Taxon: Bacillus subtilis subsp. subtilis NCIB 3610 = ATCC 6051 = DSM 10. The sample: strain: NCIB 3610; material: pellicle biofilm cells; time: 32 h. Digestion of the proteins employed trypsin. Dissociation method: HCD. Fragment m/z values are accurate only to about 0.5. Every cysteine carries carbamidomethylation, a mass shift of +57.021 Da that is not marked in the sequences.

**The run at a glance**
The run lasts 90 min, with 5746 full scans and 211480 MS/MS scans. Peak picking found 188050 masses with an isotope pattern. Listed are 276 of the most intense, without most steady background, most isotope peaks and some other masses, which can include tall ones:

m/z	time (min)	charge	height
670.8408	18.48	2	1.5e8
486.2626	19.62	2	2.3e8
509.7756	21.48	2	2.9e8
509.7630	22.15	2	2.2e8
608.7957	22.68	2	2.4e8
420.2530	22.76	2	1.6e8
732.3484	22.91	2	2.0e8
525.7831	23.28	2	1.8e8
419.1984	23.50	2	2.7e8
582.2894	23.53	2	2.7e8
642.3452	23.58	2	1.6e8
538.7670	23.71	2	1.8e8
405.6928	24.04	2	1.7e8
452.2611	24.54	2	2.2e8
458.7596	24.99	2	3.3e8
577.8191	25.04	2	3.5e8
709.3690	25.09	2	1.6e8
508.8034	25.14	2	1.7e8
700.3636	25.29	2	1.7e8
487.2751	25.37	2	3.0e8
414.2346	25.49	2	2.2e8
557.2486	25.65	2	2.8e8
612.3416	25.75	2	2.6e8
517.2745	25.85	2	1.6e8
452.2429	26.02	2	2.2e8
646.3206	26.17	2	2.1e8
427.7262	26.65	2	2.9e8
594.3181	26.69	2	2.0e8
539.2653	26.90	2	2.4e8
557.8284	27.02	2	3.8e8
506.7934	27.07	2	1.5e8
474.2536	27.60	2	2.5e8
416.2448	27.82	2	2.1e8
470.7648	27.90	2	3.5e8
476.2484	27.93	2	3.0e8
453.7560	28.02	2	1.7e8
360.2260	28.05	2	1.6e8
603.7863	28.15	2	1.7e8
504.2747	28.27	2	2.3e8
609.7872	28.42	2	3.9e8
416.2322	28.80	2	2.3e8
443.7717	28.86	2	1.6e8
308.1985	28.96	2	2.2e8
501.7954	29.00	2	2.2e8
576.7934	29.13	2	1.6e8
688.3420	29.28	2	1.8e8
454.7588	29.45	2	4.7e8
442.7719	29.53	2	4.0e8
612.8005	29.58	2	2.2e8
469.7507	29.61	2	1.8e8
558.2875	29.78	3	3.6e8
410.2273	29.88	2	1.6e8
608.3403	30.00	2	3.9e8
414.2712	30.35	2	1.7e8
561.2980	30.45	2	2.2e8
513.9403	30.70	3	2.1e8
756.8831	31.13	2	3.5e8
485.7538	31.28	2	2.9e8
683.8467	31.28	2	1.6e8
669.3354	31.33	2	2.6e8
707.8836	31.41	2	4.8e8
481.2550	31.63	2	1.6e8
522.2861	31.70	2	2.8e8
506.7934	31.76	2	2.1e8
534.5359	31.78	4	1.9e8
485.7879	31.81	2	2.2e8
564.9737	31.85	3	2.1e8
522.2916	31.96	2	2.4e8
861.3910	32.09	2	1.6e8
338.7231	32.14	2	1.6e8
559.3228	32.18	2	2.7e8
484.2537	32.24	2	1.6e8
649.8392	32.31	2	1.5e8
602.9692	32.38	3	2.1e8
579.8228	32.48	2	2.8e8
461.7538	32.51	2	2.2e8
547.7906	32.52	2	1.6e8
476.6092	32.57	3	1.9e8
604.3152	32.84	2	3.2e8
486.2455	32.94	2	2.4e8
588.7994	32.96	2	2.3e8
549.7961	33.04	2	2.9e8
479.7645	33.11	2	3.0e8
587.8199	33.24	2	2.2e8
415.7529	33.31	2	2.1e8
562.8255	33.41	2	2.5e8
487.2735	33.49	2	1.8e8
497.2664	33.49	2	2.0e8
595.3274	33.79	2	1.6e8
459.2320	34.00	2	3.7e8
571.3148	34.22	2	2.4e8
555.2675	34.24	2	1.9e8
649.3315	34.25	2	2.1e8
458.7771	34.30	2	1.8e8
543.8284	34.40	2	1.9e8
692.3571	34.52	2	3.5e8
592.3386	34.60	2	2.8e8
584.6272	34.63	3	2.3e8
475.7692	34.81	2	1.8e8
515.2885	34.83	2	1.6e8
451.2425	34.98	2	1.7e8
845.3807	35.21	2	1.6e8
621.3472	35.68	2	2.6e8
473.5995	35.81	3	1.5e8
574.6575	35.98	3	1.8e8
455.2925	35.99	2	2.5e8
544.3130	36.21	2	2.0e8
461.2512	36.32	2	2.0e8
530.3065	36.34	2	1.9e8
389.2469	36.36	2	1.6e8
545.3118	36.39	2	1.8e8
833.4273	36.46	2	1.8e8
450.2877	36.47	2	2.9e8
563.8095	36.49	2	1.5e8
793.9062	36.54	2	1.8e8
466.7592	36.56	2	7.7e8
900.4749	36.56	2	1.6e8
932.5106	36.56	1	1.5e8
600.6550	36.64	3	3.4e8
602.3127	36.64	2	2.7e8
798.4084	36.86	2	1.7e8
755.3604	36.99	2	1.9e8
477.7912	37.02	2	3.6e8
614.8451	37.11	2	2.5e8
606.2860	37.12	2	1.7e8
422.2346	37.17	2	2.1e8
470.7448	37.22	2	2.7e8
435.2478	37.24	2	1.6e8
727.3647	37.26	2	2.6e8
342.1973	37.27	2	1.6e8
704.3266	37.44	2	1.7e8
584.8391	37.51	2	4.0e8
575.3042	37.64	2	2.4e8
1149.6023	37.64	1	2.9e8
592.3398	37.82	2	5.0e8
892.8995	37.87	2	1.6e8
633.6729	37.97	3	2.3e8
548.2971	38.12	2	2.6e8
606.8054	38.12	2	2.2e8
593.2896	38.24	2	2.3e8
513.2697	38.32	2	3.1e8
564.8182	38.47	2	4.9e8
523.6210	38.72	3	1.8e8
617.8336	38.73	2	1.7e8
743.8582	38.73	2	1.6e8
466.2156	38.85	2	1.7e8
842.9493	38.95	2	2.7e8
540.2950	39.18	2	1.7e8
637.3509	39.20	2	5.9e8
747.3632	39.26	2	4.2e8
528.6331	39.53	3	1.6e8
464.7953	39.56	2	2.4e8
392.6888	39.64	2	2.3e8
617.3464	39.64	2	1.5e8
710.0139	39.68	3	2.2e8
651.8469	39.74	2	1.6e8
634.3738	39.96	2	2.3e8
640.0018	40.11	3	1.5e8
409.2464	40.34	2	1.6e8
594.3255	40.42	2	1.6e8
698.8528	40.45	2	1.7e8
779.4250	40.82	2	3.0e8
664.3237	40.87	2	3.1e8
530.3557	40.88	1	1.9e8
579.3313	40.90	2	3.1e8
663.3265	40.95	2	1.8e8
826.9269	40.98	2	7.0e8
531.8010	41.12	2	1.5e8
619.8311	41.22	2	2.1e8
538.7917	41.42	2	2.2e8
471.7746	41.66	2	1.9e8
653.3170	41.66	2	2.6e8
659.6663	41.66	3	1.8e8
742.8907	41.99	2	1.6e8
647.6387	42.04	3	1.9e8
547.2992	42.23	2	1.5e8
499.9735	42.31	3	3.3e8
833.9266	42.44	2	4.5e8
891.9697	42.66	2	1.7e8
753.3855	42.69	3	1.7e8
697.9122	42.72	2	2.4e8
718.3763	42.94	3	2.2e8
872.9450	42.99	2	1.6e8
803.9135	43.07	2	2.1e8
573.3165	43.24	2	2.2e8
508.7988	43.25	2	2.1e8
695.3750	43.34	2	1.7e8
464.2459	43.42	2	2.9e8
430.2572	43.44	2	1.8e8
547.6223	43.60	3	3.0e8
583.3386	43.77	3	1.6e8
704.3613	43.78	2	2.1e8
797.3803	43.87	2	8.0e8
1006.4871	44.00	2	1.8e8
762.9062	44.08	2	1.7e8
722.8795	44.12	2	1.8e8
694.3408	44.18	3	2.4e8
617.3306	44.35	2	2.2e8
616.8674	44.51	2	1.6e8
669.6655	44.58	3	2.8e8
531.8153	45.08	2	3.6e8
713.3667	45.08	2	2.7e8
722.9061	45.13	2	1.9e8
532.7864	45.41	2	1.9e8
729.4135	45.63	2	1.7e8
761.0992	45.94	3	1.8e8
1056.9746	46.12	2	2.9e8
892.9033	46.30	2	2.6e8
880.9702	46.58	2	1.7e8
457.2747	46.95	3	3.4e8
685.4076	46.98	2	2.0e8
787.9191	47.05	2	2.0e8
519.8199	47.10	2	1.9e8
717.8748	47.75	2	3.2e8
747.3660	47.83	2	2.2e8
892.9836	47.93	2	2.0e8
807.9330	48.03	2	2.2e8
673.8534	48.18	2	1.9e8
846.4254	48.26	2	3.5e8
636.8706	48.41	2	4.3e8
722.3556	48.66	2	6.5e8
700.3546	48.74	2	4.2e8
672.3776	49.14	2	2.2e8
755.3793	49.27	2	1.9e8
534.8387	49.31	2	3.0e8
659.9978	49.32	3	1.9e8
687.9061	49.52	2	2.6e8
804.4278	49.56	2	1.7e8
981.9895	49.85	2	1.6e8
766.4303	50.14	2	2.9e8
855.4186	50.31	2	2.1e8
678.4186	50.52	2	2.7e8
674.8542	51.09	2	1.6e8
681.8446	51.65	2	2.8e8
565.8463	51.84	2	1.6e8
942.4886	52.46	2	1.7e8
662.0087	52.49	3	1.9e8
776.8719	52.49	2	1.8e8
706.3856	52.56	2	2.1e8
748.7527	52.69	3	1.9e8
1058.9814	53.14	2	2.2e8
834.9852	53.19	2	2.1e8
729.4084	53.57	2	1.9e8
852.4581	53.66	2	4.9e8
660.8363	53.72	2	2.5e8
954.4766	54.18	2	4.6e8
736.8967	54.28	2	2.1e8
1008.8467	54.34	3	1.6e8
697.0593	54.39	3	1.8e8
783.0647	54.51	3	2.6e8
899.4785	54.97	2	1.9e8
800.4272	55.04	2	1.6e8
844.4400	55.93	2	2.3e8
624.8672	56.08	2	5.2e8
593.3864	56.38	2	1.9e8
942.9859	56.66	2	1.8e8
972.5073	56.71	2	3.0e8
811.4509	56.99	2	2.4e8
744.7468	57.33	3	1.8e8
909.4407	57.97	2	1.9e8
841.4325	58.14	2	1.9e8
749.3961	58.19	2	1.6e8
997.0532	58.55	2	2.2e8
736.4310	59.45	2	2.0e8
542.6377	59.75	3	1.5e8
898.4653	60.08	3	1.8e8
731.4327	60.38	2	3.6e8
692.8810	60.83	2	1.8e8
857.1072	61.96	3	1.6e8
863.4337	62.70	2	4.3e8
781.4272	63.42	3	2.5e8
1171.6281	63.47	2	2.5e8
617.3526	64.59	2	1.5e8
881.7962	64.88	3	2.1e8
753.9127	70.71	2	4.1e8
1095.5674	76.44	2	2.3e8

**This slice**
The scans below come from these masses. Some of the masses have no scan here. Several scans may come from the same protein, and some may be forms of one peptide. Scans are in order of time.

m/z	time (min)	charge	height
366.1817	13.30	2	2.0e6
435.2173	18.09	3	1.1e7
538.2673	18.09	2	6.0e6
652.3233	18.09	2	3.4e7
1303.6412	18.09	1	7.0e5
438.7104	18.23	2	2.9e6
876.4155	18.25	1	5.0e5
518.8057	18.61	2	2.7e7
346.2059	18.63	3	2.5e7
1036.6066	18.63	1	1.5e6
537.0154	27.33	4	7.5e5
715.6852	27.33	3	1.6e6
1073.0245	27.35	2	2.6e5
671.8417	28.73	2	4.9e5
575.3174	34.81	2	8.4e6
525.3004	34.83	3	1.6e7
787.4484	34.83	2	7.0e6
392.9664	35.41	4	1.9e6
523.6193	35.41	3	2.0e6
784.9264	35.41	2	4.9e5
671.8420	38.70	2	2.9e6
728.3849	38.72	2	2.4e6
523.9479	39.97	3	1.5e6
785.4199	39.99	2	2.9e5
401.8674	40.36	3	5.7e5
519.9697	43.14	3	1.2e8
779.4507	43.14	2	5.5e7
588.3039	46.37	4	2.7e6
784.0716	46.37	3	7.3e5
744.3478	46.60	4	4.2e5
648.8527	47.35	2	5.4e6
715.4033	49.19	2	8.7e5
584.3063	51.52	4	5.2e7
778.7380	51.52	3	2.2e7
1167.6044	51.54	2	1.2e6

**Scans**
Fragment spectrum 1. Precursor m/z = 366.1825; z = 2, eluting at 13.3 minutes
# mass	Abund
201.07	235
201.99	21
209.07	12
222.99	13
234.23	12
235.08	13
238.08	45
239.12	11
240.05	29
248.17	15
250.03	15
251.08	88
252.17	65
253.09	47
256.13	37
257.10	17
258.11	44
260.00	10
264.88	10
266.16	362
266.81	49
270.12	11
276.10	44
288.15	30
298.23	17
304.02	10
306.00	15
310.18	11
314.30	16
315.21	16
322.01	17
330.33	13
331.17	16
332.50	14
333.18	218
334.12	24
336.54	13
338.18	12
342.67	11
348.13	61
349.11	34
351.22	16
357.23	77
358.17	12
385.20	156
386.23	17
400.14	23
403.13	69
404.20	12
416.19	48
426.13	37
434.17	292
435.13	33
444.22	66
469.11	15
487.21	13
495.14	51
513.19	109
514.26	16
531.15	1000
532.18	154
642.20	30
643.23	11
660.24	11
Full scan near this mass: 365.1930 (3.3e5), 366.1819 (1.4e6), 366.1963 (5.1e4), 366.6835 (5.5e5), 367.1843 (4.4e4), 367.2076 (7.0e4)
Proposed sequence: AEPTGEK
Assignment confidence: probable
What each peak is:
| m/z | ion |
|---|---|
| 201.07 | b2 |
| 258.11 | y2-H2O |
| 266.16 | y5++ |
| 276.10 | y2 |
| 333.18 | y3 |
| 357.23 | precursor-H2O++ |
| 416.19 | y4-H2O |
| 434.17 | y4 |
| 435.13 | y4 iso1 |
| 513.19 | y5-H2O |
| 514.26 | y5-H2O iso1 |
| 531.15 | y5 |
| 532.18 | y5 iso1 |
| 642.20 | y6-H2O |

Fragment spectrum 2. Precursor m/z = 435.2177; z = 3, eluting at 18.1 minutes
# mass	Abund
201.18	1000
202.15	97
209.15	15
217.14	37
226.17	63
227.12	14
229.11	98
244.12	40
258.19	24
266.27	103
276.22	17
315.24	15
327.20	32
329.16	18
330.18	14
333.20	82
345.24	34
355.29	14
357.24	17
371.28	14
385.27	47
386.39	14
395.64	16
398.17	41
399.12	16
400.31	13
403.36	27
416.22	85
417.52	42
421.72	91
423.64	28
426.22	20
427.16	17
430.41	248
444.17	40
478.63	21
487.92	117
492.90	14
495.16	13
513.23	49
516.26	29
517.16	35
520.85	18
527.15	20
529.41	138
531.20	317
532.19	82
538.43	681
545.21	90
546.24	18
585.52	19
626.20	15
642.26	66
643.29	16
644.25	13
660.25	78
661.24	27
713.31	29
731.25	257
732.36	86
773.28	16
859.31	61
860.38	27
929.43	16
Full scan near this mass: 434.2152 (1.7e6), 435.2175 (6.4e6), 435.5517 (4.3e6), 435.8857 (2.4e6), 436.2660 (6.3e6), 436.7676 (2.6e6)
Relative to scan 1, the neutral mass is about 572.28 Da heavier. Shared peaks include scan 1's y3, y5 and y5++.
Proposed sequence: DITDKAEPTGEK
Assignment confidence: secure
What each peak is:
| m/z | ion |
|---|---|
| 201.18 | a2 |
| 229.11 | b2 |
| 258.19 | y2-H2O |
| 266.27 | y5++ |
| 333.20 | y3 |
| 416.22 | y4-H2O |
| 421.72 | y8-NH3++ or y8-H2O++ |
| 430.41 | y8++ |
| 487.92 | y9++ |
| 513.23 | y5-H2O |
| 529.41 | y10-H2O++ |
| 531.20 | y5 |
| 532.19 | y5 iso1 |
| 538.43 | y10++ |
| 545.21 | a5 |
| 642.26 | y6-H2O |
| 643.29 | y6-H2O iso1 |
| 660.25 | y6 |
| 661.24 | y6 iso1 |
| 713.31 | y7-H2O |
| 731.25 | y7 |
| 732.36 | y7 iso1 |
| 859.31 | y8 |
| 860.38 | y8 iso1 |

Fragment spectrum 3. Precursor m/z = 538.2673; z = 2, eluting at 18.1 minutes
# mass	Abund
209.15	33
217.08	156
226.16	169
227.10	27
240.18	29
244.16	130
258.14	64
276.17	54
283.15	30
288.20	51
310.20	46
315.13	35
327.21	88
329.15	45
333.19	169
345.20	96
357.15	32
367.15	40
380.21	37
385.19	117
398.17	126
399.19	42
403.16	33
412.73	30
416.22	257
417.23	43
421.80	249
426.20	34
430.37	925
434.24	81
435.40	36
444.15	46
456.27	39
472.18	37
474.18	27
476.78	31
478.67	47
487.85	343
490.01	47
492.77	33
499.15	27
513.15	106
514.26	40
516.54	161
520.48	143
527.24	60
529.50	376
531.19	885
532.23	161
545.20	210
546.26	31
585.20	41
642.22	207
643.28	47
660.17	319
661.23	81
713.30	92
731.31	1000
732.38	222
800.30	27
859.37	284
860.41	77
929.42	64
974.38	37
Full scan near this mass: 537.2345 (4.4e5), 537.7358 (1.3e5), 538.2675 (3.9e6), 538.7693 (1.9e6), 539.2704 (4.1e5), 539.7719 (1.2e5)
Compared with scan 2, this peptide measures about 228.11 Da lighter. The two peak together, so the shorter may have broken off the longer in the ion source. The peaks in common include scan 2's y3, y5, y6, y7, y8, y8++ and y9++.
Proposed sequence: TDKAEPTGEK
Assignment confidence: secure
What each peak is:
| m/z | ion |
|---|---|
| 217.08 | b2 |
| 258.14 | y2-H2O |
| 276.17 | y2 |
| 315.13 | y3-H2O |
| 327.21 | b3-H2O |
| 333.19 | y3 |
| 345.20 | b3 |
| 398.17 | b4-H2O |
| 416.22 | b4 |
| 430.37 | y8++ |
| 434.24 | y4 |
| 487.85 | y9++ |
| 513.15 | y5-H2O |
| 527.24 | b5-H2O |
| 529.50 | precursor-H2O++ |
| 531.19 | y5 |
| 532.23 | y5 iso1 |
| 545.20 | b5 |
| 546.26 | b5 iso1 |
| 642.22 | b6 |
| 660.17 | y6 |
| 661.23 | y6 iso1 |
| 713.30 | y7-H2O |
| 731.31 | y7 |
| 732.38 | y7 iso1 |
| 800.30 | b8 |
| 859.37 | y8 |
| 860.41 | y8 iso1 |
| 929.42 | b9 |
| 974.38 | y9 |

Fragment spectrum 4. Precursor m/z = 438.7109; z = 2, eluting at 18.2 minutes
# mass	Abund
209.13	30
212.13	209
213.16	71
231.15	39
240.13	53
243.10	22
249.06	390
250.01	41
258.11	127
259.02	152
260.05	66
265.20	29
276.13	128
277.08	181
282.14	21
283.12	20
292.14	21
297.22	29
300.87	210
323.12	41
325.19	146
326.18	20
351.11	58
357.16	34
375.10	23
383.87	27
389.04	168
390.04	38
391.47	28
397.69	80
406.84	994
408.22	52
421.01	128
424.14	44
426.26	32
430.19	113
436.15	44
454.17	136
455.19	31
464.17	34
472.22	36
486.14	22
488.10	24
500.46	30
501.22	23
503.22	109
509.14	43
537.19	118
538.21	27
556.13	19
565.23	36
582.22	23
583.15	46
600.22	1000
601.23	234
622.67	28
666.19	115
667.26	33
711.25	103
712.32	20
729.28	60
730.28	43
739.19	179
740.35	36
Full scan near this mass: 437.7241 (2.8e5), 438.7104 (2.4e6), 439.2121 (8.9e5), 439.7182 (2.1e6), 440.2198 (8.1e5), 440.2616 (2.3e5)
Proposed sequence: M[Oxidation]EPNIEK
Assignment confidence: secure
What each peak is:
| m/z | ion |
|---|---|
| 249.06 | a2 |
| 258.11 | y2-H2O |
| 259.02 | b2-H2O |
| 276.13 | y2 |
| 277.08 | b2 |
| 300.87 | y5++ |
| 389.04 | y3 |
| 390.04 | y3 iso1 |
| 488.10 | b4 |
| 503.22 | y4 |
| 583.15 | b5-H2O |
| 600.22 | y5 |
| 601.23 | b5 |
| 729.28 | y6 |
| 730.28 | b6 |

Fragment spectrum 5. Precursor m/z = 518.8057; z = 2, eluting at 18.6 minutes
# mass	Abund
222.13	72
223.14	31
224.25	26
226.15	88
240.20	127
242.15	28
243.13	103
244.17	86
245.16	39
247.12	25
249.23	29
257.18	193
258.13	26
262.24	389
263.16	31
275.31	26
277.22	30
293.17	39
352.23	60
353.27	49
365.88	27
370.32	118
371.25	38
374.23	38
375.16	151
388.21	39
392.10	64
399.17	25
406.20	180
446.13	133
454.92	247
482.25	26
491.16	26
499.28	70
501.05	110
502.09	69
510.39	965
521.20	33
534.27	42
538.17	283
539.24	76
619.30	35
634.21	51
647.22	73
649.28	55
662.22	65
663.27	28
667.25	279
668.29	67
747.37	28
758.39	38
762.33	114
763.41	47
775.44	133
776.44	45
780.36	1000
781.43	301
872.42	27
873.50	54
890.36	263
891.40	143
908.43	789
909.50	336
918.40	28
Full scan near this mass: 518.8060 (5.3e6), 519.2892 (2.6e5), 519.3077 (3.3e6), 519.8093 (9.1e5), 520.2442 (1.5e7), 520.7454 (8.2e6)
Proposed sequence: KKIEYLDK
Assignment confidence: secure
What each peak is:
| m/z | ion |
|---|---|
| 240.20 | b2-NH3 |
| 257.18 | b2 |
| 262.24 | y2 |
| 352.23 | b3-H2O |
| 370.32 | b3 |
| 371.25 | b3 iso1 |
| 375.16 | y3 |
| 454.92 | y7++ |
| 482.25 | b4-NH3 |
| 499.28 | b4 |
| 521.20 | y4-NH3 |
| 538.17 | y4 |
| 539.24 | y4 iso1 |
| 649.28 | y5-H2O |
| 667.25 | y5 |
| 668.29 | y5 iso1 |
| 758.39 | b6-NH3 |
| 762.33 | y6-H2O |
| 775.44 | b6 |
| 776.44 | b6 iso1 |
| 780.36 | y6 |
| 781.43 | y6 iso1 |
| 872.42 | b7-H2O |
| 873.50 | b7-NH3 |
| 890.36 | b7 |
| 908.43 | y7 |
| 909.50 | y7 iso1 |

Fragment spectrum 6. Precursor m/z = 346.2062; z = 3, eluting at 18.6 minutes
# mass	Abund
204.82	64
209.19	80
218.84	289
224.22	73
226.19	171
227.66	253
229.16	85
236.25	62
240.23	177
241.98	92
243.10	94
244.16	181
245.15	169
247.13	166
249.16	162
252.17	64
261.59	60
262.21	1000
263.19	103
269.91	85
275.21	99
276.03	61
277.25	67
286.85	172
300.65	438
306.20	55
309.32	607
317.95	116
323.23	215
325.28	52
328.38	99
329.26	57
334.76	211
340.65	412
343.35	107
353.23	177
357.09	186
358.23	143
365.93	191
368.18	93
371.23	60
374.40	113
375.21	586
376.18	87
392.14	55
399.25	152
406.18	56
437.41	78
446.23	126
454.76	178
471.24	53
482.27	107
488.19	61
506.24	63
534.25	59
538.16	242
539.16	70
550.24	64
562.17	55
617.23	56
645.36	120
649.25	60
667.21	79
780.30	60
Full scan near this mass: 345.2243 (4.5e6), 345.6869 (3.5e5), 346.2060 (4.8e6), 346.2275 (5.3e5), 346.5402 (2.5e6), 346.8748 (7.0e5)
The same neutral mass as scan 5, at another charge and at about the same time. The peaks in common include that scan's y2, y3, y4, y5, y6 and y7++.
Proposed sequence: KKIEYLDK
Assignment confidence: secure
What each peak is:
| m/z | ion |
|---|---|
| 229.16 | a2 |
| 240.23 | b2-NH3 |
| 244.16 | y2-H2O |
| 262.21 | y2 |
| 269.91 | y4++ |
| 353.23 | b3-NH3 |
| 375.21 | y3 |
| 376.18 | y3 iso1 |
| 454.76 | y7++ |
| 538.16 | y4 |
| 539.16 | y4 iso1 |
| 667.21 | y5 |
| 780.30 | y6 |

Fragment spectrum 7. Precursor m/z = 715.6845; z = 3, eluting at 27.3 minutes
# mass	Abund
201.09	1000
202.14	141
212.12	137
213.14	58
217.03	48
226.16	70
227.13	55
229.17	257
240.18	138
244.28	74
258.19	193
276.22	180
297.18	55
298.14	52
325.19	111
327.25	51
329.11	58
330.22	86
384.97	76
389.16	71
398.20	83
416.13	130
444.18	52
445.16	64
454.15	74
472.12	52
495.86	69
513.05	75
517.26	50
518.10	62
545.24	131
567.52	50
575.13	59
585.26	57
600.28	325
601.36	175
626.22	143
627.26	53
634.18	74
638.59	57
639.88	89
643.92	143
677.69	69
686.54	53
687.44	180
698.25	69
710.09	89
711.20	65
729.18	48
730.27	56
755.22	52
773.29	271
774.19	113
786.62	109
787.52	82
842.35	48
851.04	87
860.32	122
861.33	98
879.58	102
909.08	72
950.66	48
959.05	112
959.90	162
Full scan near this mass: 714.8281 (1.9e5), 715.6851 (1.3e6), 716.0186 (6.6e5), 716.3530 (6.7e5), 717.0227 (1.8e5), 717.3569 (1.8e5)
Against scan 2, the neutral mass is about 841.40 Da heavier. Recurring here: that scan's b2. Moved by the same mass, divided by the ion's charge: scan 2's y8++ to 851.04 (y15++ here), y10++ to 959.05 (y17++ here).
Proposed sequence: DITDKAEPTGEKMEPNIEK
Assignment confidence: secure
What each peak is:
| m/z | ion |
|---|---|
| 201.09 | a2 |
| 229.17 | b2 |
| 276.22 | y2 |
| 330.22 | b3 |
| 389.16 | y3 |
| 445.16 | b4 |
| 545.24 | a5 |
| 600.28 | y5 |
| 626.22 | b6-H2O |
| 639.88 | y17+++ |
| 729.18 | y6 |
| 755.22 | b7-H2O |
| 773.29 | b7 or b14++ |
| 851.04 | y15++ |
| 860.32 | y7 |
| 959.05 | y17++ |

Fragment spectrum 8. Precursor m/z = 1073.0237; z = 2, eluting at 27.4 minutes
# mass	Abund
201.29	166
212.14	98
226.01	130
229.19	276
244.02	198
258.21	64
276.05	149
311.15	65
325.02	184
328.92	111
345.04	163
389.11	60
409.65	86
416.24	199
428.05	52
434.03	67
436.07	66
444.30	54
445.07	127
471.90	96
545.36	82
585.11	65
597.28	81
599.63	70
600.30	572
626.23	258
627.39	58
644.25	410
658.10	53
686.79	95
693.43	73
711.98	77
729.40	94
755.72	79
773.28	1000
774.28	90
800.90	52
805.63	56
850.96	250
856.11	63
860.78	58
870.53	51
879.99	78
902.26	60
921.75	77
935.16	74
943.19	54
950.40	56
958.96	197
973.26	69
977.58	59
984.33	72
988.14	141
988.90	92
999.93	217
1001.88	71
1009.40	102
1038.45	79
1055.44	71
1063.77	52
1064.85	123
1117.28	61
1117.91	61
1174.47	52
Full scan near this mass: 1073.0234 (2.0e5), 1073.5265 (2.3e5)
Same neutral mass as scan 7, in a different charge state and at about the same time. The peaks in common include that scan's b2, b4, y2, y3, y5, y6, y15++ and y17++.
Proposed sequence: DITDKAEPTGEKMEPNIEK
Assignment confidence: secure
What each peak is:
| m/z | ion |
|---|---|
| 229.19 | b2 |
| 276.05 | y2 |
| 389.11 | y3 |
| 428.05 | b4-NH3 |
| 445.07 | b4 |
| 600.30 | y5 |
| 626.23 | b6-H2O |
| 627.39 | b6-H2O iso1 |
| 644.25 | b6 |
| 686.79 | y12++ |
| 729.40 | y6 |
| 773.28 | b7 |
| 774.28 | b7 iso1 |
| 850.96 | y15++ |
| 958.96 | y17++ |
| 999.93 | b18++ |
| 1174.47 | y10 |

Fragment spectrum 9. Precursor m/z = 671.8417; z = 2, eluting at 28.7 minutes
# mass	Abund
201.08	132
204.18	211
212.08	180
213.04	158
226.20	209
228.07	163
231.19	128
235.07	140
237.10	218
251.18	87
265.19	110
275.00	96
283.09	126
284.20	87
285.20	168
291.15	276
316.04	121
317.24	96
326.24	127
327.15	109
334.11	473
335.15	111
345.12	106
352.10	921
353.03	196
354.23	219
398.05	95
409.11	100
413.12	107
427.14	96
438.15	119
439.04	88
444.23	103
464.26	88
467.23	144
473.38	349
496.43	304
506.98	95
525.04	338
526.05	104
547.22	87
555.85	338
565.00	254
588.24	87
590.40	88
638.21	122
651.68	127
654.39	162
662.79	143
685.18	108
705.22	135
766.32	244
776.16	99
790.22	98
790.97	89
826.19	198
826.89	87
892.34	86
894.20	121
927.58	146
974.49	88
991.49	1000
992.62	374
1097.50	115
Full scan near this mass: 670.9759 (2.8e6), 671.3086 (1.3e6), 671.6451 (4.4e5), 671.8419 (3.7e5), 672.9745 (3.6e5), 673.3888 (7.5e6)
Proposed sequence: DVHPQGAISFSGK
Assignment confidence: secure
What each peak is:
| m/z | ion |
|---|---|
| 204.18 | y2 |
| 291.15 | y3 |
| 334.11 | b3-H2O |
| 352.10 | b3 |
| 353.03 | b3 iso1 |
| 438.15 | y4 |
| 496.43 | y10++ |
| 525.04 | y5 |
| 526.05 | y5 iso1 |
| 555.85 | y11-H2O++ |
| 565.00 | y11++ |
| 638.21 | y6 |
| 662.79 | precursor-H2O++ |
| 705.22 | b7 |
| 766.32 | y8 |
| 974.49 | y10-NH3 |
| 991.49 | y10 |
| 992.62 | y10 iso1 |

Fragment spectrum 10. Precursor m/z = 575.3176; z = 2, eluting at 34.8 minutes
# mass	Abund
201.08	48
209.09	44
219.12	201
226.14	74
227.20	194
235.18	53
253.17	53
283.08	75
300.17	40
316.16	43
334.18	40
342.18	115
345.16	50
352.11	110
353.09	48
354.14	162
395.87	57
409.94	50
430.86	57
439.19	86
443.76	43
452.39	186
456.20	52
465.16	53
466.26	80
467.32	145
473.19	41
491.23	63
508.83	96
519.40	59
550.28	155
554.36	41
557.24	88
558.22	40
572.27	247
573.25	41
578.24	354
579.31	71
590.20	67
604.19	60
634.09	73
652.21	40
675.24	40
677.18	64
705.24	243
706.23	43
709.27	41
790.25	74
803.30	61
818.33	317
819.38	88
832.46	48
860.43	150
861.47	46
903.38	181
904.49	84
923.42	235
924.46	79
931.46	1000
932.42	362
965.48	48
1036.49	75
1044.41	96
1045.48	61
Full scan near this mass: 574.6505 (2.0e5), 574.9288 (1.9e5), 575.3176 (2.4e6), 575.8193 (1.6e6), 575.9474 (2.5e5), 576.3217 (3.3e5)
Proposed sequence: LLDVHPQGAIS
Assignment confidence: secure
What each peak is:
| m/z | ion |
|---|---|
| 201.08 | y2-H2O |
| 209.09 | b2-H2O |
| 219.12 | y2 |
| 227.20 | b2 |
| 342.18 | b3 |
| 550.28 | a5 |
| 572.27 | y6 |
| 573.25 | y6 iso1 |
| 578.24 | b5 |
| 579.31 | b5 iso1 |
| 709.27 | y7 |
| 832.46 | a8 |
| 860.43 | b8 |
| 861.47 | b8 iso1 |
| 923.42 | y9 |
| 924.46 | y9 iso1 |
| 931.46 | b9 |
| 932.42 | b9 iso1 |
| 1036.49 | y10 |
| 1044.41 | b10 |
| 1045.48 | b10 iso1 |

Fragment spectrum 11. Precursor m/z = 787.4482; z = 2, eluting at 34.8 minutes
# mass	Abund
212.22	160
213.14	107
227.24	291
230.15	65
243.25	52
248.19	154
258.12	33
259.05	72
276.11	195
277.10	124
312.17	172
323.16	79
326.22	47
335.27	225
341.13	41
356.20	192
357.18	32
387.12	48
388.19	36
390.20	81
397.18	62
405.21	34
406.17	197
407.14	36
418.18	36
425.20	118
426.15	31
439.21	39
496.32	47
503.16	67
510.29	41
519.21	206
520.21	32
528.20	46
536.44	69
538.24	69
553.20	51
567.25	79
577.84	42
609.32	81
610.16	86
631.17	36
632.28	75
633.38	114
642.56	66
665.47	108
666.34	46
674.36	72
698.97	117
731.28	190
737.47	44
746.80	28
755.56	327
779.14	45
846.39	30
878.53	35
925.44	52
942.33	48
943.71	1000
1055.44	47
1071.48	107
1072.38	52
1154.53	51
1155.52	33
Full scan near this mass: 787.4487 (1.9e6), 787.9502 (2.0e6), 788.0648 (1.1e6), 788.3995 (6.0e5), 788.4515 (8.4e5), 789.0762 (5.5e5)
Proposed sequence: ILEM[Oxidation]KPDVILASTK
Assignment confidence: secure
What each peak is:
| m/z | ion |
|---|---|
| 227.24 | b2 |
| 230.15 | y2-H2O |
| 248.19 | y2 |
| 335.27 | y3 |
| 356.20 | b3 |
| 357.18 | b3 iso1 |
| 406.17 | y4 |
| 407.14 | y4 iso1 |
| 503.16 | b4 |
| 519.21 | y5 |
| 520.21 | y5 iso1 |
| 536.44 | y10++ |
| 610.16 | y11++ |
| 631.17 | b5 |
| 632.28 | y6 |
| 665.47 | y12-H2O++ |
| 674.36 | y12++ |
| 731.28 | y7 |
| 846.39 | y8 |
| 942.33 | b8 |
| 943.71 | y9 |
| 1055.44 | b9 |
| 1071.48 | y10 |
| 1072.38 | y10 iso1 |

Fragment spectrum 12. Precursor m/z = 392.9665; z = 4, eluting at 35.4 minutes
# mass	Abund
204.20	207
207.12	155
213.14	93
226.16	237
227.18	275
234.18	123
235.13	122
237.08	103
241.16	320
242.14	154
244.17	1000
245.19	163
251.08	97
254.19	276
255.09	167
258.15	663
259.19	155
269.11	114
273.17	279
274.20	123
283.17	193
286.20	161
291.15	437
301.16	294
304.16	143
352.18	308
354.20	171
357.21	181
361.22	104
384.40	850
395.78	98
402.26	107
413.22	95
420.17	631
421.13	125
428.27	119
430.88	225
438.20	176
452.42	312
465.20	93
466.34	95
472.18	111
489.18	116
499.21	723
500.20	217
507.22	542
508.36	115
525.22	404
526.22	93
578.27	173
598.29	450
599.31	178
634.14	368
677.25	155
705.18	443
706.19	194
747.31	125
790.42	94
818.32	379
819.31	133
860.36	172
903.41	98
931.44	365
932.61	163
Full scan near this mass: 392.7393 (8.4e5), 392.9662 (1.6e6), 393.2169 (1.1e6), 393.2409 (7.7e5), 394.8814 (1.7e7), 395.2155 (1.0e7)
Against scan 9, the neutral mass is about 226.17 Da heavier. Recurring here: that scan's y2, y3, y4 and y5. Shifted by that mass: that scan's b3 to 578.27 (b5 here), b7 to 931.44 (b9 here).
Proposed sequence: LLDVHPQGAISFSGK
Assignment confidence: secure
What each peak is:
| m/z | ion |
|---|---|
| 204.20 | y2 |
| 227.18 | b2 |
| 273.17 | y3-H2O |
| 291.15 | y3 |
| 402.26 | b7++ |
| 413.22 | a4 |
| 430.88 | b8++ |
| 438.20 | y4 |
| 466.34 | b9++ |
| 525.22 | y5 |
| 526.22 | y5 iso1 |
| 578.27 | b5 |
| 860.36 | b8 |
| 931.44 | b9 |
| 932.61 | b9 iso1 |

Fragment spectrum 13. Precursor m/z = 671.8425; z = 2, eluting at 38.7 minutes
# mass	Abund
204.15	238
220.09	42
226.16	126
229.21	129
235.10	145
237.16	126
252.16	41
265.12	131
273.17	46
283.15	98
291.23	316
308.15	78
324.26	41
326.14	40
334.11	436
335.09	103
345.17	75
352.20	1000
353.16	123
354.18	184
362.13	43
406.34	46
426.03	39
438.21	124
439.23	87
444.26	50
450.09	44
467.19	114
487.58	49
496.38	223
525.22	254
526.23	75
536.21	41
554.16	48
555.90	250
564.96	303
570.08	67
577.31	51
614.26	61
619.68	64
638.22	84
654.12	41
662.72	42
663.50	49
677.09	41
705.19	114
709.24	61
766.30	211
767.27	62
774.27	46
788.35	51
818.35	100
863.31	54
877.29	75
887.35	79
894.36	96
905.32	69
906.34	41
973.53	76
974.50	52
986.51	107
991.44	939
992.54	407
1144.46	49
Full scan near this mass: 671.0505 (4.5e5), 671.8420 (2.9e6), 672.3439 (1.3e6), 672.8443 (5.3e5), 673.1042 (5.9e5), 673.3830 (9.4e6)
The same precursor as scan 9, but 10 min later. Shared peaks include scan 9's y3, y4, y5, y6, y8, y10, y10++ and y11++.
Proposed sequence: DVHPQGAISFSGK
Assignment confidence: secure
What each peak is:
| m/z | ion |
|---|---|
| 204.15 | y2 |
| 273.17 | y3-H2O |
| 291.23 | y3 |
| 324.26 | a3 |
| 334.11 | b3-H2O |
| 352.20 | b3 |
| 353.16 | b3 iso1 |
| 438.21 | y4 |
| 496.38 | y10++ |
| 525.22 | y5 |
| 526.23 | y5 iso1 |
| 555.90 | y11-H2O++ |
| 564.96 | y11++ |
| 577.31 | b5 |
| 614.26 | y12++ |
| 638.22 | y6 |
| 705.19 | b7 |
| 709.24 | y7 |
| 766.30 | y8 |
| 767.27 | y8 iso1 |
| 818.35 | b8 |
| 887.35 | b9-H2O |
| 894.36 | y9 |
| 905.32 | b9 |
| 906.34 | b9 iso1 |
| 973.53 | y10-H2O |
| 991.44 | y10 |
| 992.54 | y10 iso1 |

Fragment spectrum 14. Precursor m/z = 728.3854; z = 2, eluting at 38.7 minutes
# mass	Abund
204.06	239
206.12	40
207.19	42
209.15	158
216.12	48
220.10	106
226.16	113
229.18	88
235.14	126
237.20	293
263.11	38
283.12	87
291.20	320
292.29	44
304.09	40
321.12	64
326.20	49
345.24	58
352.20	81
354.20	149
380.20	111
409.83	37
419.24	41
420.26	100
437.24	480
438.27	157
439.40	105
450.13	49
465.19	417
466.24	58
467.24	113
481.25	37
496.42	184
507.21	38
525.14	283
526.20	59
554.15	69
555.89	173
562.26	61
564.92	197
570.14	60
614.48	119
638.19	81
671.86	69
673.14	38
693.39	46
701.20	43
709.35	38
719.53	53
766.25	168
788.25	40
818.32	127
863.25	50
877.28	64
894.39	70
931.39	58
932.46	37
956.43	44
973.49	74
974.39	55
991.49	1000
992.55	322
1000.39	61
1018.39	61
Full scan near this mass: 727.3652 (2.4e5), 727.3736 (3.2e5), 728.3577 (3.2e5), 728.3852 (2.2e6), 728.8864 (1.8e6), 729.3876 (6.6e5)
Relative to scan 12, the neutral mass is about 113.08 Da lighter. Shared peaks include scan 12's y2, y3 and y5. Moved by the same mass: scan 12's b5 to 465.19 (b4 here), b9 to 818.32 (b8 here).
Proposed sequence: LDVHPQGAISFSGK
Assignment confidence: secure
What each peak is:
| m/z | ion |
|---|---|
| 204.06 | y2 |
| 229.18 | b2 |
| 291.20 | y3 |
| 420.26 | y4-H2O |
| 437.24 | a4 |
| 465.19 | b4 |
| 466.24 | b4 iso1 |
| 496.42 | y10++ |
| 507.21 | y5-H2O |
| 525.14 | y5 |
| 526.20 | y5 iso1 |
| 555.89 | y11-H2O++ |
| 562.26 | b5 |
| 564.92 | y11++ |
| 614.48 | y12++ |
| 638.19 | y6 |
| 671.86 | y13++ |
| 673.14 | b6-NH3 |
| 709.35 | y7 |
| 766.25 | y8 |
| 818.32 | b8 |
| 894.39 | y9 |
| 931.39 | b9 |
| 932.46 | b9 iso1 |
| 973.49 | y10-H2O |
| 991.49 | y10 |
| 992.55 | y10 iso1 |
| 1000.39 | b10-H2O |
| 1018.39 | b10 |

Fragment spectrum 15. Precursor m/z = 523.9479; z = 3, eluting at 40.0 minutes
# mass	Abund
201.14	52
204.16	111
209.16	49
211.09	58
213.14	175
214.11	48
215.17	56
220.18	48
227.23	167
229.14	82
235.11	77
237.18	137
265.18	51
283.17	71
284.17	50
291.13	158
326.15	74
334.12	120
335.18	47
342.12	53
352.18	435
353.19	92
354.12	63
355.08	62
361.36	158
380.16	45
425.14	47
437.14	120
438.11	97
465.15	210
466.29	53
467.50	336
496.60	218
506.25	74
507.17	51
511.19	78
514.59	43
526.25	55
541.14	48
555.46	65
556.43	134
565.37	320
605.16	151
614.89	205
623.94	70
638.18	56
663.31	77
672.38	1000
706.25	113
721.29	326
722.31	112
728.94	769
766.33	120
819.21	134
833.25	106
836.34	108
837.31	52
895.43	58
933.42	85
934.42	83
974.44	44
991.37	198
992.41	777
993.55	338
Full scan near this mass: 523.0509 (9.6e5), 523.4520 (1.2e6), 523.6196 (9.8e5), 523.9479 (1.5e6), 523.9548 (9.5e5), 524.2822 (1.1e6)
Relative to scan 12, this peptide measures about 0.98 Da heavier. Shared peaks include that scan's b2, y2 and y3.
Proposed sequence: LLDVHPQ[Deamidated]GAISFSGK
Assignment confidence: secure
What each peak is:
| m/z | ion |
|---|---|
| 204.16 | y2 |
| 209.16 | b2-H2O |
| 227.23 | b2 |
| 291.13 | y3 |
| 342.12 | b3 |
| 496.60 | y10++ |
| 556.43 | y11-H2O++ |
| 565.37 | y11++ |
| 614.89 | y12++ |
| 638.18 | y6 |
| 672.38 | y13++ |
| 728.94 | y14++ |
| 766.33 | y8 |
| 895.43 | y9 |
| 992.41 | y10 |
| 993.55 | y10 iso1 |

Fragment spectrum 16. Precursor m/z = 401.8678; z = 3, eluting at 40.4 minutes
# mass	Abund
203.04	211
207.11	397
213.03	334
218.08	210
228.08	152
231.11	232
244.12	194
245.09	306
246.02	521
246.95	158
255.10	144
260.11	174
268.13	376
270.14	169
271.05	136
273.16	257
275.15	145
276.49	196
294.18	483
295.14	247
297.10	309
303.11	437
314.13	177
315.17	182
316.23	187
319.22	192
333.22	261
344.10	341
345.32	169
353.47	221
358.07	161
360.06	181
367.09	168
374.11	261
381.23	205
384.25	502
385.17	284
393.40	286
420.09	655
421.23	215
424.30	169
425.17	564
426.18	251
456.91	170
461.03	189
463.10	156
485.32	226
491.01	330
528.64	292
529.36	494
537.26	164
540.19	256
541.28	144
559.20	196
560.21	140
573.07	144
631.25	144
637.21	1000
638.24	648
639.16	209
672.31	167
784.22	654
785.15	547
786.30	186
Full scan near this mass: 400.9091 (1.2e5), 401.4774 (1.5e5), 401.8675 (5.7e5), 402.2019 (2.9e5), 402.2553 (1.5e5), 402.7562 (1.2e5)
Proposed sequence: FSGKFPDMFK
Assignment confidence: secure
What each peak is:
| m/z | ion |
|---|---|
| 207.11 | a2 |
| 213.03 | y3++ |
| 294.18 | y2 |
| 319.22 | y5++ |
| 420.09 | b4 |
| 421.23 | b4 iso1 |
| 425.17 | y3 |
| 456.91 | y7++ |
| 485.32 | y8++ |
| 529.36 | b9++ |
| 540.19 | y4 |
| 637.21 | y5 |
| 784.22 | y6 |

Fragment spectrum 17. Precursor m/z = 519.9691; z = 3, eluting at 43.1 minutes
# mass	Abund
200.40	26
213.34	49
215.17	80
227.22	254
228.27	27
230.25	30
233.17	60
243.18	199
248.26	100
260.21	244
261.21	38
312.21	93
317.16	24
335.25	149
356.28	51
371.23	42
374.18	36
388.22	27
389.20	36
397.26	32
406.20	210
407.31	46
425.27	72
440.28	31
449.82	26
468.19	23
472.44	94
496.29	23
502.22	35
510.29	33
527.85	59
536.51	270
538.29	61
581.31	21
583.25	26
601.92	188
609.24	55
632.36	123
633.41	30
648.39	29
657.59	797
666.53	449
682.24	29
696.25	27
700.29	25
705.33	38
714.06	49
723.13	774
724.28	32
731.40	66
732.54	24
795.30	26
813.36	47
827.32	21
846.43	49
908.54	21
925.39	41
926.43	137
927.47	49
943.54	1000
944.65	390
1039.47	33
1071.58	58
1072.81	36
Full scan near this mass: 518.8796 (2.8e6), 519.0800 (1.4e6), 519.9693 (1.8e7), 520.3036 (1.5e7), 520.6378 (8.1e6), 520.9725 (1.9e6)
Relative to scan 11, the neutral mass is about 16.00 Da lighter. The peaks in common include scan 11's y3, y4, y6, y7, y8, y9, y10 and y10++. Shifted by that mass, divided by the ion's charge: scan 11's b8 to 926.43, b9 to 1039.47, y11++ to 601.92, y12++ to 666.53.
Proposed sequence: ILEMKPDVILASTK
Assignment confidence: secure
What each peak is:
| m/z | ion |
|---|---|
| 227.22 | b2 |
| 248.26 | y2 |
| 260.21 | y5++ |
| 335.25 | y3 |
| 356.28 | b3 |
| 388.22 | y4-H2O |
| 389.20 | y4-NH3 |
| 406.20 | y4 |
| 407.31 | y4 iso1 |
| 472.44 | y9++ |
| 502.22 | y5-NH3 |
| 536.51 | y10++ |
| 601.92 | y11++ |
| 632.36 | y6 |
| 633.41 | y6 iso1 |
| 666.53 | y12++ |
| 723.13 | y13++ |
| 731.40 | y7 |
| 732.54 | y7 iso1 |
| 827.32 | b7 |
| 846.43 | y8 |
| 926.43 | b8 |
| 927.47 | b8 iso1 |
| 943.54 | y9 |
| 944.65 | y9 iso1 |
| 1039.47 | b9 |
| 1071.58 | y10 |

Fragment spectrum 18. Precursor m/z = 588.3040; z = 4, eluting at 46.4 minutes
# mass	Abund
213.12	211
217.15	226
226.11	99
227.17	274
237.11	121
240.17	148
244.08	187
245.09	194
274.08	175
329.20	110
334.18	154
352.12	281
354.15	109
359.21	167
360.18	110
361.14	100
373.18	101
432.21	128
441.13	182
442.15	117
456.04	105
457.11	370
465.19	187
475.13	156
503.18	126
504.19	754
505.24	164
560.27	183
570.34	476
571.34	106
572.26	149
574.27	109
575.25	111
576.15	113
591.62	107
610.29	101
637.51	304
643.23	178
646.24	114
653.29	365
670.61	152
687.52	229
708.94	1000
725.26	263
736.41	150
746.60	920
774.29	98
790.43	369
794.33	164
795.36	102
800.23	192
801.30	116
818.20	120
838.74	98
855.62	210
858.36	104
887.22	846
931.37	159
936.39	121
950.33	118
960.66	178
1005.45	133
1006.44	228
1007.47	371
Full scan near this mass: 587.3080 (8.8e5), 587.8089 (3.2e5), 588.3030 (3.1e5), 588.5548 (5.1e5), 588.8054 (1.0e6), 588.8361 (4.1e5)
Proposed sequence: LLDVHPQGAISFSGKFPDM[Oxidation]FK
Assignment confidence: secure
What each peak is:
| m/z | ion |
|---|---|
| 227.17 | b2 |
| 441.13 | y3 or b4 |
| 560.27 | b5-H2O |
| 610.29 | y10++ |
| 637.51 | y17+++ or b18+++ |
| 653.29 | y5 |
| 708.94 | y19+++ |
| 774.29 | y14++ |
| 800.23 | y6 |
| 801.30 | y6 iso1 |
| 887.22 | y16++ |
| 931.37 | b9 |

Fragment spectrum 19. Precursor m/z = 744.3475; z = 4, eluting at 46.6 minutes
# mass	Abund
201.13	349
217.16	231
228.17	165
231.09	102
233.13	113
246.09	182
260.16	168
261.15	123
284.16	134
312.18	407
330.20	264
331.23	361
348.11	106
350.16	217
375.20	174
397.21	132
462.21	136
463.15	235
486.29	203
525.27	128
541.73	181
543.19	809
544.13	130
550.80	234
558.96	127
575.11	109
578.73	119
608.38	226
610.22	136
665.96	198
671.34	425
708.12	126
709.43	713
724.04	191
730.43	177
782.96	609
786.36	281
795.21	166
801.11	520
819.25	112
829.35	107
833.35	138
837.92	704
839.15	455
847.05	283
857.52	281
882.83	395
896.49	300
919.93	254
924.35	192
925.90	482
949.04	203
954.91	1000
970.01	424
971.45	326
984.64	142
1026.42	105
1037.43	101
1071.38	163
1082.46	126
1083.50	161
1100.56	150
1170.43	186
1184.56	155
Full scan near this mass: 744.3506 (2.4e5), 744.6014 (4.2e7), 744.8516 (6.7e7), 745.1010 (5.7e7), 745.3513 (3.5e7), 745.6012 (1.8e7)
Proposed sequence: LSEMNPDHIFVQFSDNENADKPDALK
Assignment confidence: probable
What each peak is:
| m/z | ion |
|---|---|
| 201.13 | b2 |
| 260.16 | y2 |
| 312.18 | b3-H2O |
| 330.20 | b3 |
| 331.23 | y3 |
| 486.29 | y9++ |
| 525.27 | y5-H2O |
| 543.19 | y5 |
| 544.13 | y5 iso1 |
| 550.80 | y10++ |
| 575.11 | b5 |
| 671.34 | y6 |
| 786.36 | y7 |
| 801.11 | y21+++ |
| 857.52 | y8 |
| 924.35 | b8 |
| 971.45 | y9 |
| 1037.43 | b9 |
| 1083.50 | y10-NH3 |
| 1100.56 | y10 |
| 1184.56 | b10 |

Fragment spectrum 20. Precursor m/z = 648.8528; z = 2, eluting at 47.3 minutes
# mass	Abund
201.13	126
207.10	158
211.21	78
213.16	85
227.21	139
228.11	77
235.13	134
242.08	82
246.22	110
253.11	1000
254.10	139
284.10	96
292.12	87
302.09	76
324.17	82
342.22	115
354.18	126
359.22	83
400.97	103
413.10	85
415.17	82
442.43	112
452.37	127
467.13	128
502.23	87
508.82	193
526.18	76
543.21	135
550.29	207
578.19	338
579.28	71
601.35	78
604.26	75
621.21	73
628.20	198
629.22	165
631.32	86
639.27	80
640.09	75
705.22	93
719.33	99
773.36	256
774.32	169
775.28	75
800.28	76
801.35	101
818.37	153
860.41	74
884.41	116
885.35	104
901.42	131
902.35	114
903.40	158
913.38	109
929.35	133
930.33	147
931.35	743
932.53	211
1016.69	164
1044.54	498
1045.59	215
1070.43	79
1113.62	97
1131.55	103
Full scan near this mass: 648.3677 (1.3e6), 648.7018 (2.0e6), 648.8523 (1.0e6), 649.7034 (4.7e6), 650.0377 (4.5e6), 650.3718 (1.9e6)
Compared with scan 10, the neutral mass is about 147.07 Da heavier. Recurring here: scan 10's b2, b3, b5, b8, b9 and b10. Shifted by that mass: scan 10's y6 to 719.33 (y7 here), y9 to 1070.43 (y10 here).
Proposed sequence: LLDVHPQGAISF
Assignment confidence: secure
What each peak is:
| m/z | ion |
|---|---|
| 227.21 | b2 |
| 235.13 | y2-H2O |
| 253.11 | y2 |
| 324.17 | b3-H2O |
| 342.22 | b3 |
| 413.10 | a4 |
| 550.29 | a5 |
| 578.19 | b5 |
| 579.28 | b5 iso1 |
| 604.26 | y6-H2O |
| 719.33 | y7 |
| 860.41 | b8 |
| 913.38 | b9-H2O |
| 931.35 | b9 |
| 932.53 | b9 iso1 |
| 1044.54 | b10 |
| 1045.59 | b10 iso1 |
| 1070.43 | y10 |
| 1113.62 | b11-H2O |
| 1131.55 | b11 |

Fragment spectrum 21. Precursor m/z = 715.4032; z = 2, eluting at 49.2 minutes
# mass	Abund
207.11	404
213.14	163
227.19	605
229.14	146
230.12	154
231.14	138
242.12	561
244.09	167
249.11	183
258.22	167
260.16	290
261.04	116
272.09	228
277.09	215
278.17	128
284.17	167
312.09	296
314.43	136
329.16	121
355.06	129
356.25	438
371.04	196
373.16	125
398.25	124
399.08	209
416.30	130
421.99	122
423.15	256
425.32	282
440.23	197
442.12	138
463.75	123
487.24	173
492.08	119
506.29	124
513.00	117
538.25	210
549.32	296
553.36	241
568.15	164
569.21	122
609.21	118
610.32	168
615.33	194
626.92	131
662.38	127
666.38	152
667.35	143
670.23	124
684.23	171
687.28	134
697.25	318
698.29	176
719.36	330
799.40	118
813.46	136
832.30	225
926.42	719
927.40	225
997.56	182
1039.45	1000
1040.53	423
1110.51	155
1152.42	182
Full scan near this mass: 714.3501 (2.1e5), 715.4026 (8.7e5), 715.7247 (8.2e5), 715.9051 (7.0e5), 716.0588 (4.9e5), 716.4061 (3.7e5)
Compared with scan 17, the neutral mass is about 128.09 Da lighter. The peaks in common include that scan's b2, b3, b8 and b9. Shifted by that mass: scan 17's y3 to 207.11 (y2 here), y4 to 278.17 (y3 here).
Proposed sequence: ILEMKPDVILAST
Assignment confidence: secure
What each peak is:
| m/z | ion |
|---|---|
| 207.11 | y2 |
| 227.19 | b2 |
| 260.16 | y3-H2O |
| 278.17 | y3 |
| 356.25 | b3 |
| 373.16 | y4-H2O |
| 487.24 | b4 |
| 615.33 | b5 |
| 799.40 | a7 |
| 926.42 | b8 |
| 927.40 | b8 iso1 |
| 1039.45 | b9 |
| 1040.53 | b9 iso1 |

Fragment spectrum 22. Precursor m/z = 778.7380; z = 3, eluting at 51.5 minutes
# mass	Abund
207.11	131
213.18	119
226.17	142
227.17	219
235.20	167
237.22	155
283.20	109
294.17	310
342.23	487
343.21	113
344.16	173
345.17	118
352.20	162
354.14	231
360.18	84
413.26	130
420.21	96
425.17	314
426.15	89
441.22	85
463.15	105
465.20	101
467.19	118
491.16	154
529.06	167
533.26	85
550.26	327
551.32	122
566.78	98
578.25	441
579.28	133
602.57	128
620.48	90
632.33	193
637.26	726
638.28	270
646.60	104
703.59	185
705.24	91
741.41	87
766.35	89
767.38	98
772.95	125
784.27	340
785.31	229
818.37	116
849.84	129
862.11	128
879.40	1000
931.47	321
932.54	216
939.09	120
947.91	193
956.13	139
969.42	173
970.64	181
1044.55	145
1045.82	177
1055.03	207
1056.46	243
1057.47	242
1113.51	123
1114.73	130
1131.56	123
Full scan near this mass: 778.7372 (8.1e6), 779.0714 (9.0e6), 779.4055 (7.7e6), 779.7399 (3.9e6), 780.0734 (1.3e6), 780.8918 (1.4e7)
Compared with scan 18, this peptide measures about 15.99 Da lighter. Shared peaks include that scan's b2 and b9. Shifted by that mass, divided by the ion's charge: scan 18's y5 to 637.26, y6 to 784.27, y10++ to 602.57, y16++ to 879.40.
Proposed sequence: LLDVHPQGAISFSGKFPDMFK
Assignment confidence: secure
What each peak is:
| m/z | ion |
|---|---|
| 213.18 | y3++ |
| 227.17 | b2 |
| 294.17 | y2 |
| 342.23 | b3 |
| 413.26 | a4 |
| 425.17 | y3 |
| 426.15 | y3 iso1 |
| 441.22 | b4 |
| 550.26 | a5 |
| 566.78 | b11++ or b16+++ |
| 578.25 | b5 |
| 579.28 | b5 iso1 |
| 602.57 | y10++ |
| 637.26 | y5 |
| 638.28 | y5 iso1 |
| 766.35 | y14++ or y6-H2O |
| 772.95 | precursor-H2O+++ |
| 784.27 | y6 |
| 879.40 | y16++ |
| 931.47 | b9 |
| 932.54 | b9 iso1 |
| 947.91 | y17++ |
| 969.42 | y8 |
| 1044.55 | b10 |
| 1056.46 | y9 |
| 1131.56 | b11 |

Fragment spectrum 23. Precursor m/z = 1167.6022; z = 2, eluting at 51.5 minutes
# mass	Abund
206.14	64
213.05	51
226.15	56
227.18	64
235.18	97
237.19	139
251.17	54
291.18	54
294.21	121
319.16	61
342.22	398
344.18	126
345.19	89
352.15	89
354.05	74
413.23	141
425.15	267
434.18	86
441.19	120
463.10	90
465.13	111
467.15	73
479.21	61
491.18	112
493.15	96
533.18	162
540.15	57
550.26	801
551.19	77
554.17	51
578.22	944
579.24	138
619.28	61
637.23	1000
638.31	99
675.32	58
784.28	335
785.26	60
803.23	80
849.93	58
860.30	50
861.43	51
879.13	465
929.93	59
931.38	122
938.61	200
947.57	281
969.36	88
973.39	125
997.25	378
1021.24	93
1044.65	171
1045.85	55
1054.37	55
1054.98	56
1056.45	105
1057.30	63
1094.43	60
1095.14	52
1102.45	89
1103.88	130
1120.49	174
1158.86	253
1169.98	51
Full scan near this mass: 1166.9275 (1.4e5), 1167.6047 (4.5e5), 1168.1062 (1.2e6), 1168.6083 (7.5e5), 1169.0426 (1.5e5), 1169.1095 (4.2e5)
The same neutral mass as scan 22, in a different charge state and at about the same time. Recurring here: scan 22's y2, y3, y5, y6, y8, y9, y16++ and y17++.
Proposed sequence: LLDVHPQGAISFSGKFPDMFK
Assignment confidence: secure
What each peak is:
| m/z | ion |
|---|---|
| 227.18 | b2 |
| 294.21 | y2 |
| 342.22 | b3 |
| 413.23 | a4 |
| 425.15 | y3 |
| 441.19 | b4 |
| 540.15 | y4 |
| 550.26 | a5 |
| 578.22 | b5 |
| 579.24 | b5 iso1 |
| 619.28 | y5-H2O |
| 637.23 | y5 |
| 638.31 | y5 iso1 |
| 675.32 | b6 |
| 784.28 | y6 |
| 803.23 | b7 |
| 860.30 | b8 |
| 879.13 | y16++ |
| 931.38 | b9 |
| 947.57 | y17++ |
| 969.36 | y8 |
| 997.25 | y18++ |
| 1044.65 | b10 |
| 1054.37 | y19++ |
| 1056.45 | y9 |
| 1057.30 | y9 iso1 |
| 1094.43 | b20++ |
| 1158.86 | precursor-H2O++ |

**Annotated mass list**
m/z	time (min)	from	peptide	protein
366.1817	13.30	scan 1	AEPTGEK	feuA
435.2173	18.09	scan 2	DITDKAEPTGEK	feuA
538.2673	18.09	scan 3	TDKAEPTGEK	feuA
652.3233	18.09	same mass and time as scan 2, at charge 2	DITDKAEPTGEK	feuA
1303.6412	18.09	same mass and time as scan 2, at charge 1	DITDKAEPTGEK	feuA
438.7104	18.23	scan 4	M[Oxidation]EPNIEK	feuA
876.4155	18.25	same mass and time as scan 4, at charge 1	M[Oxidation]EPNIEK	feuA
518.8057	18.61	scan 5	KKIEYLDK	feuA
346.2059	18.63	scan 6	KKIEYLDK	feuA
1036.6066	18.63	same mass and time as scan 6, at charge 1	KKIEYLDK	feuA
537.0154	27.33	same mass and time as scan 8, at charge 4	DITDKAEPTGEKMEPNIEK	feuA
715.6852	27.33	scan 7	DITDKAEPTGEKMEPNIEK	feuA
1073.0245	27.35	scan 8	DITDKAEPTGEKMEPNIEK	feuA
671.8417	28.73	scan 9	DVHPQGAISFSGK	feuA
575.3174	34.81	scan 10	LLDVHPQGAIS	feuA
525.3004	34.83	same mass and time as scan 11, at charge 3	ILEM[Oxidation]KPDVILASTK	feuA
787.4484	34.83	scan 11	ILEM[Oxidation]KPDVILASTK	feuA
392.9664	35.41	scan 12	LLDVHPQGAISFSGK	feuA
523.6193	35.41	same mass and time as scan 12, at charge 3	LLDVHPQGAISFSGK	feuA
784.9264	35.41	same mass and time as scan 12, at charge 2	LLDVHPQGAISFSGK	feuA
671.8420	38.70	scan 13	DVHPQGAISFSGK	feuA
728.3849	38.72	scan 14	LDVHPQGAISFSGK	feuA
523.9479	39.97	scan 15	LLDVHPQ[Deamidated]GAISFSGK	feuA
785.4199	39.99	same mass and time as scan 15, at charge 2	LLDVHPQ[Deamidated]GAISFSGK	feuA
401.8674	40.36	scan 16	FSGKFPDMFK	feuA
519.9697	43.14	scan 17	ILEMKPDVILASTK	feuA
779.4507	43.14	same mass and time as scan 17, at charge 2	ILEMKPDVILASTK	feuA
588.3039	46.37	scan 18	LLDVHPQGAISFSGKFPDM[Oxidation]FK	feuA
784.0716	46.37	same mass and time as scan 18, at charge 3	LLDVHPQGAISFSGKFPDM[Oxidation]FK	feuA
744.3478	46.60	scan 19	LSEMNPDHIFVQFSDNENADKPDALK	a variant or close relative of feuA
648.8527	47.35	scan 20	LLDVHPQGAISF	feuA
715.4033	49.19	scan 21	ILEMKPDVILAST	feuA
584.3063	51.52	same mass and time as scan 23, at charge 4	LLDVHPQGAISFSGKFPDMFK	feuA
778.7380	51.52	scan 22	LLDVHPQGAISFSGKFPDMFK	feuA
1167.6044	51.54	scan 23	LLDVHPQGAISFSGKFPDMFK	feuA

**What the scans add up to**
- Scans 1, 2, 3, 4, 5, 6, 7, 8, 9, 10, 11, 12, 13, 14, 15, 16, 17, 18, 19, 20, 21, 22 and 23: 16 peptides of Iron-uptake system-binding protein (feuA, P40409) or of its close relatives.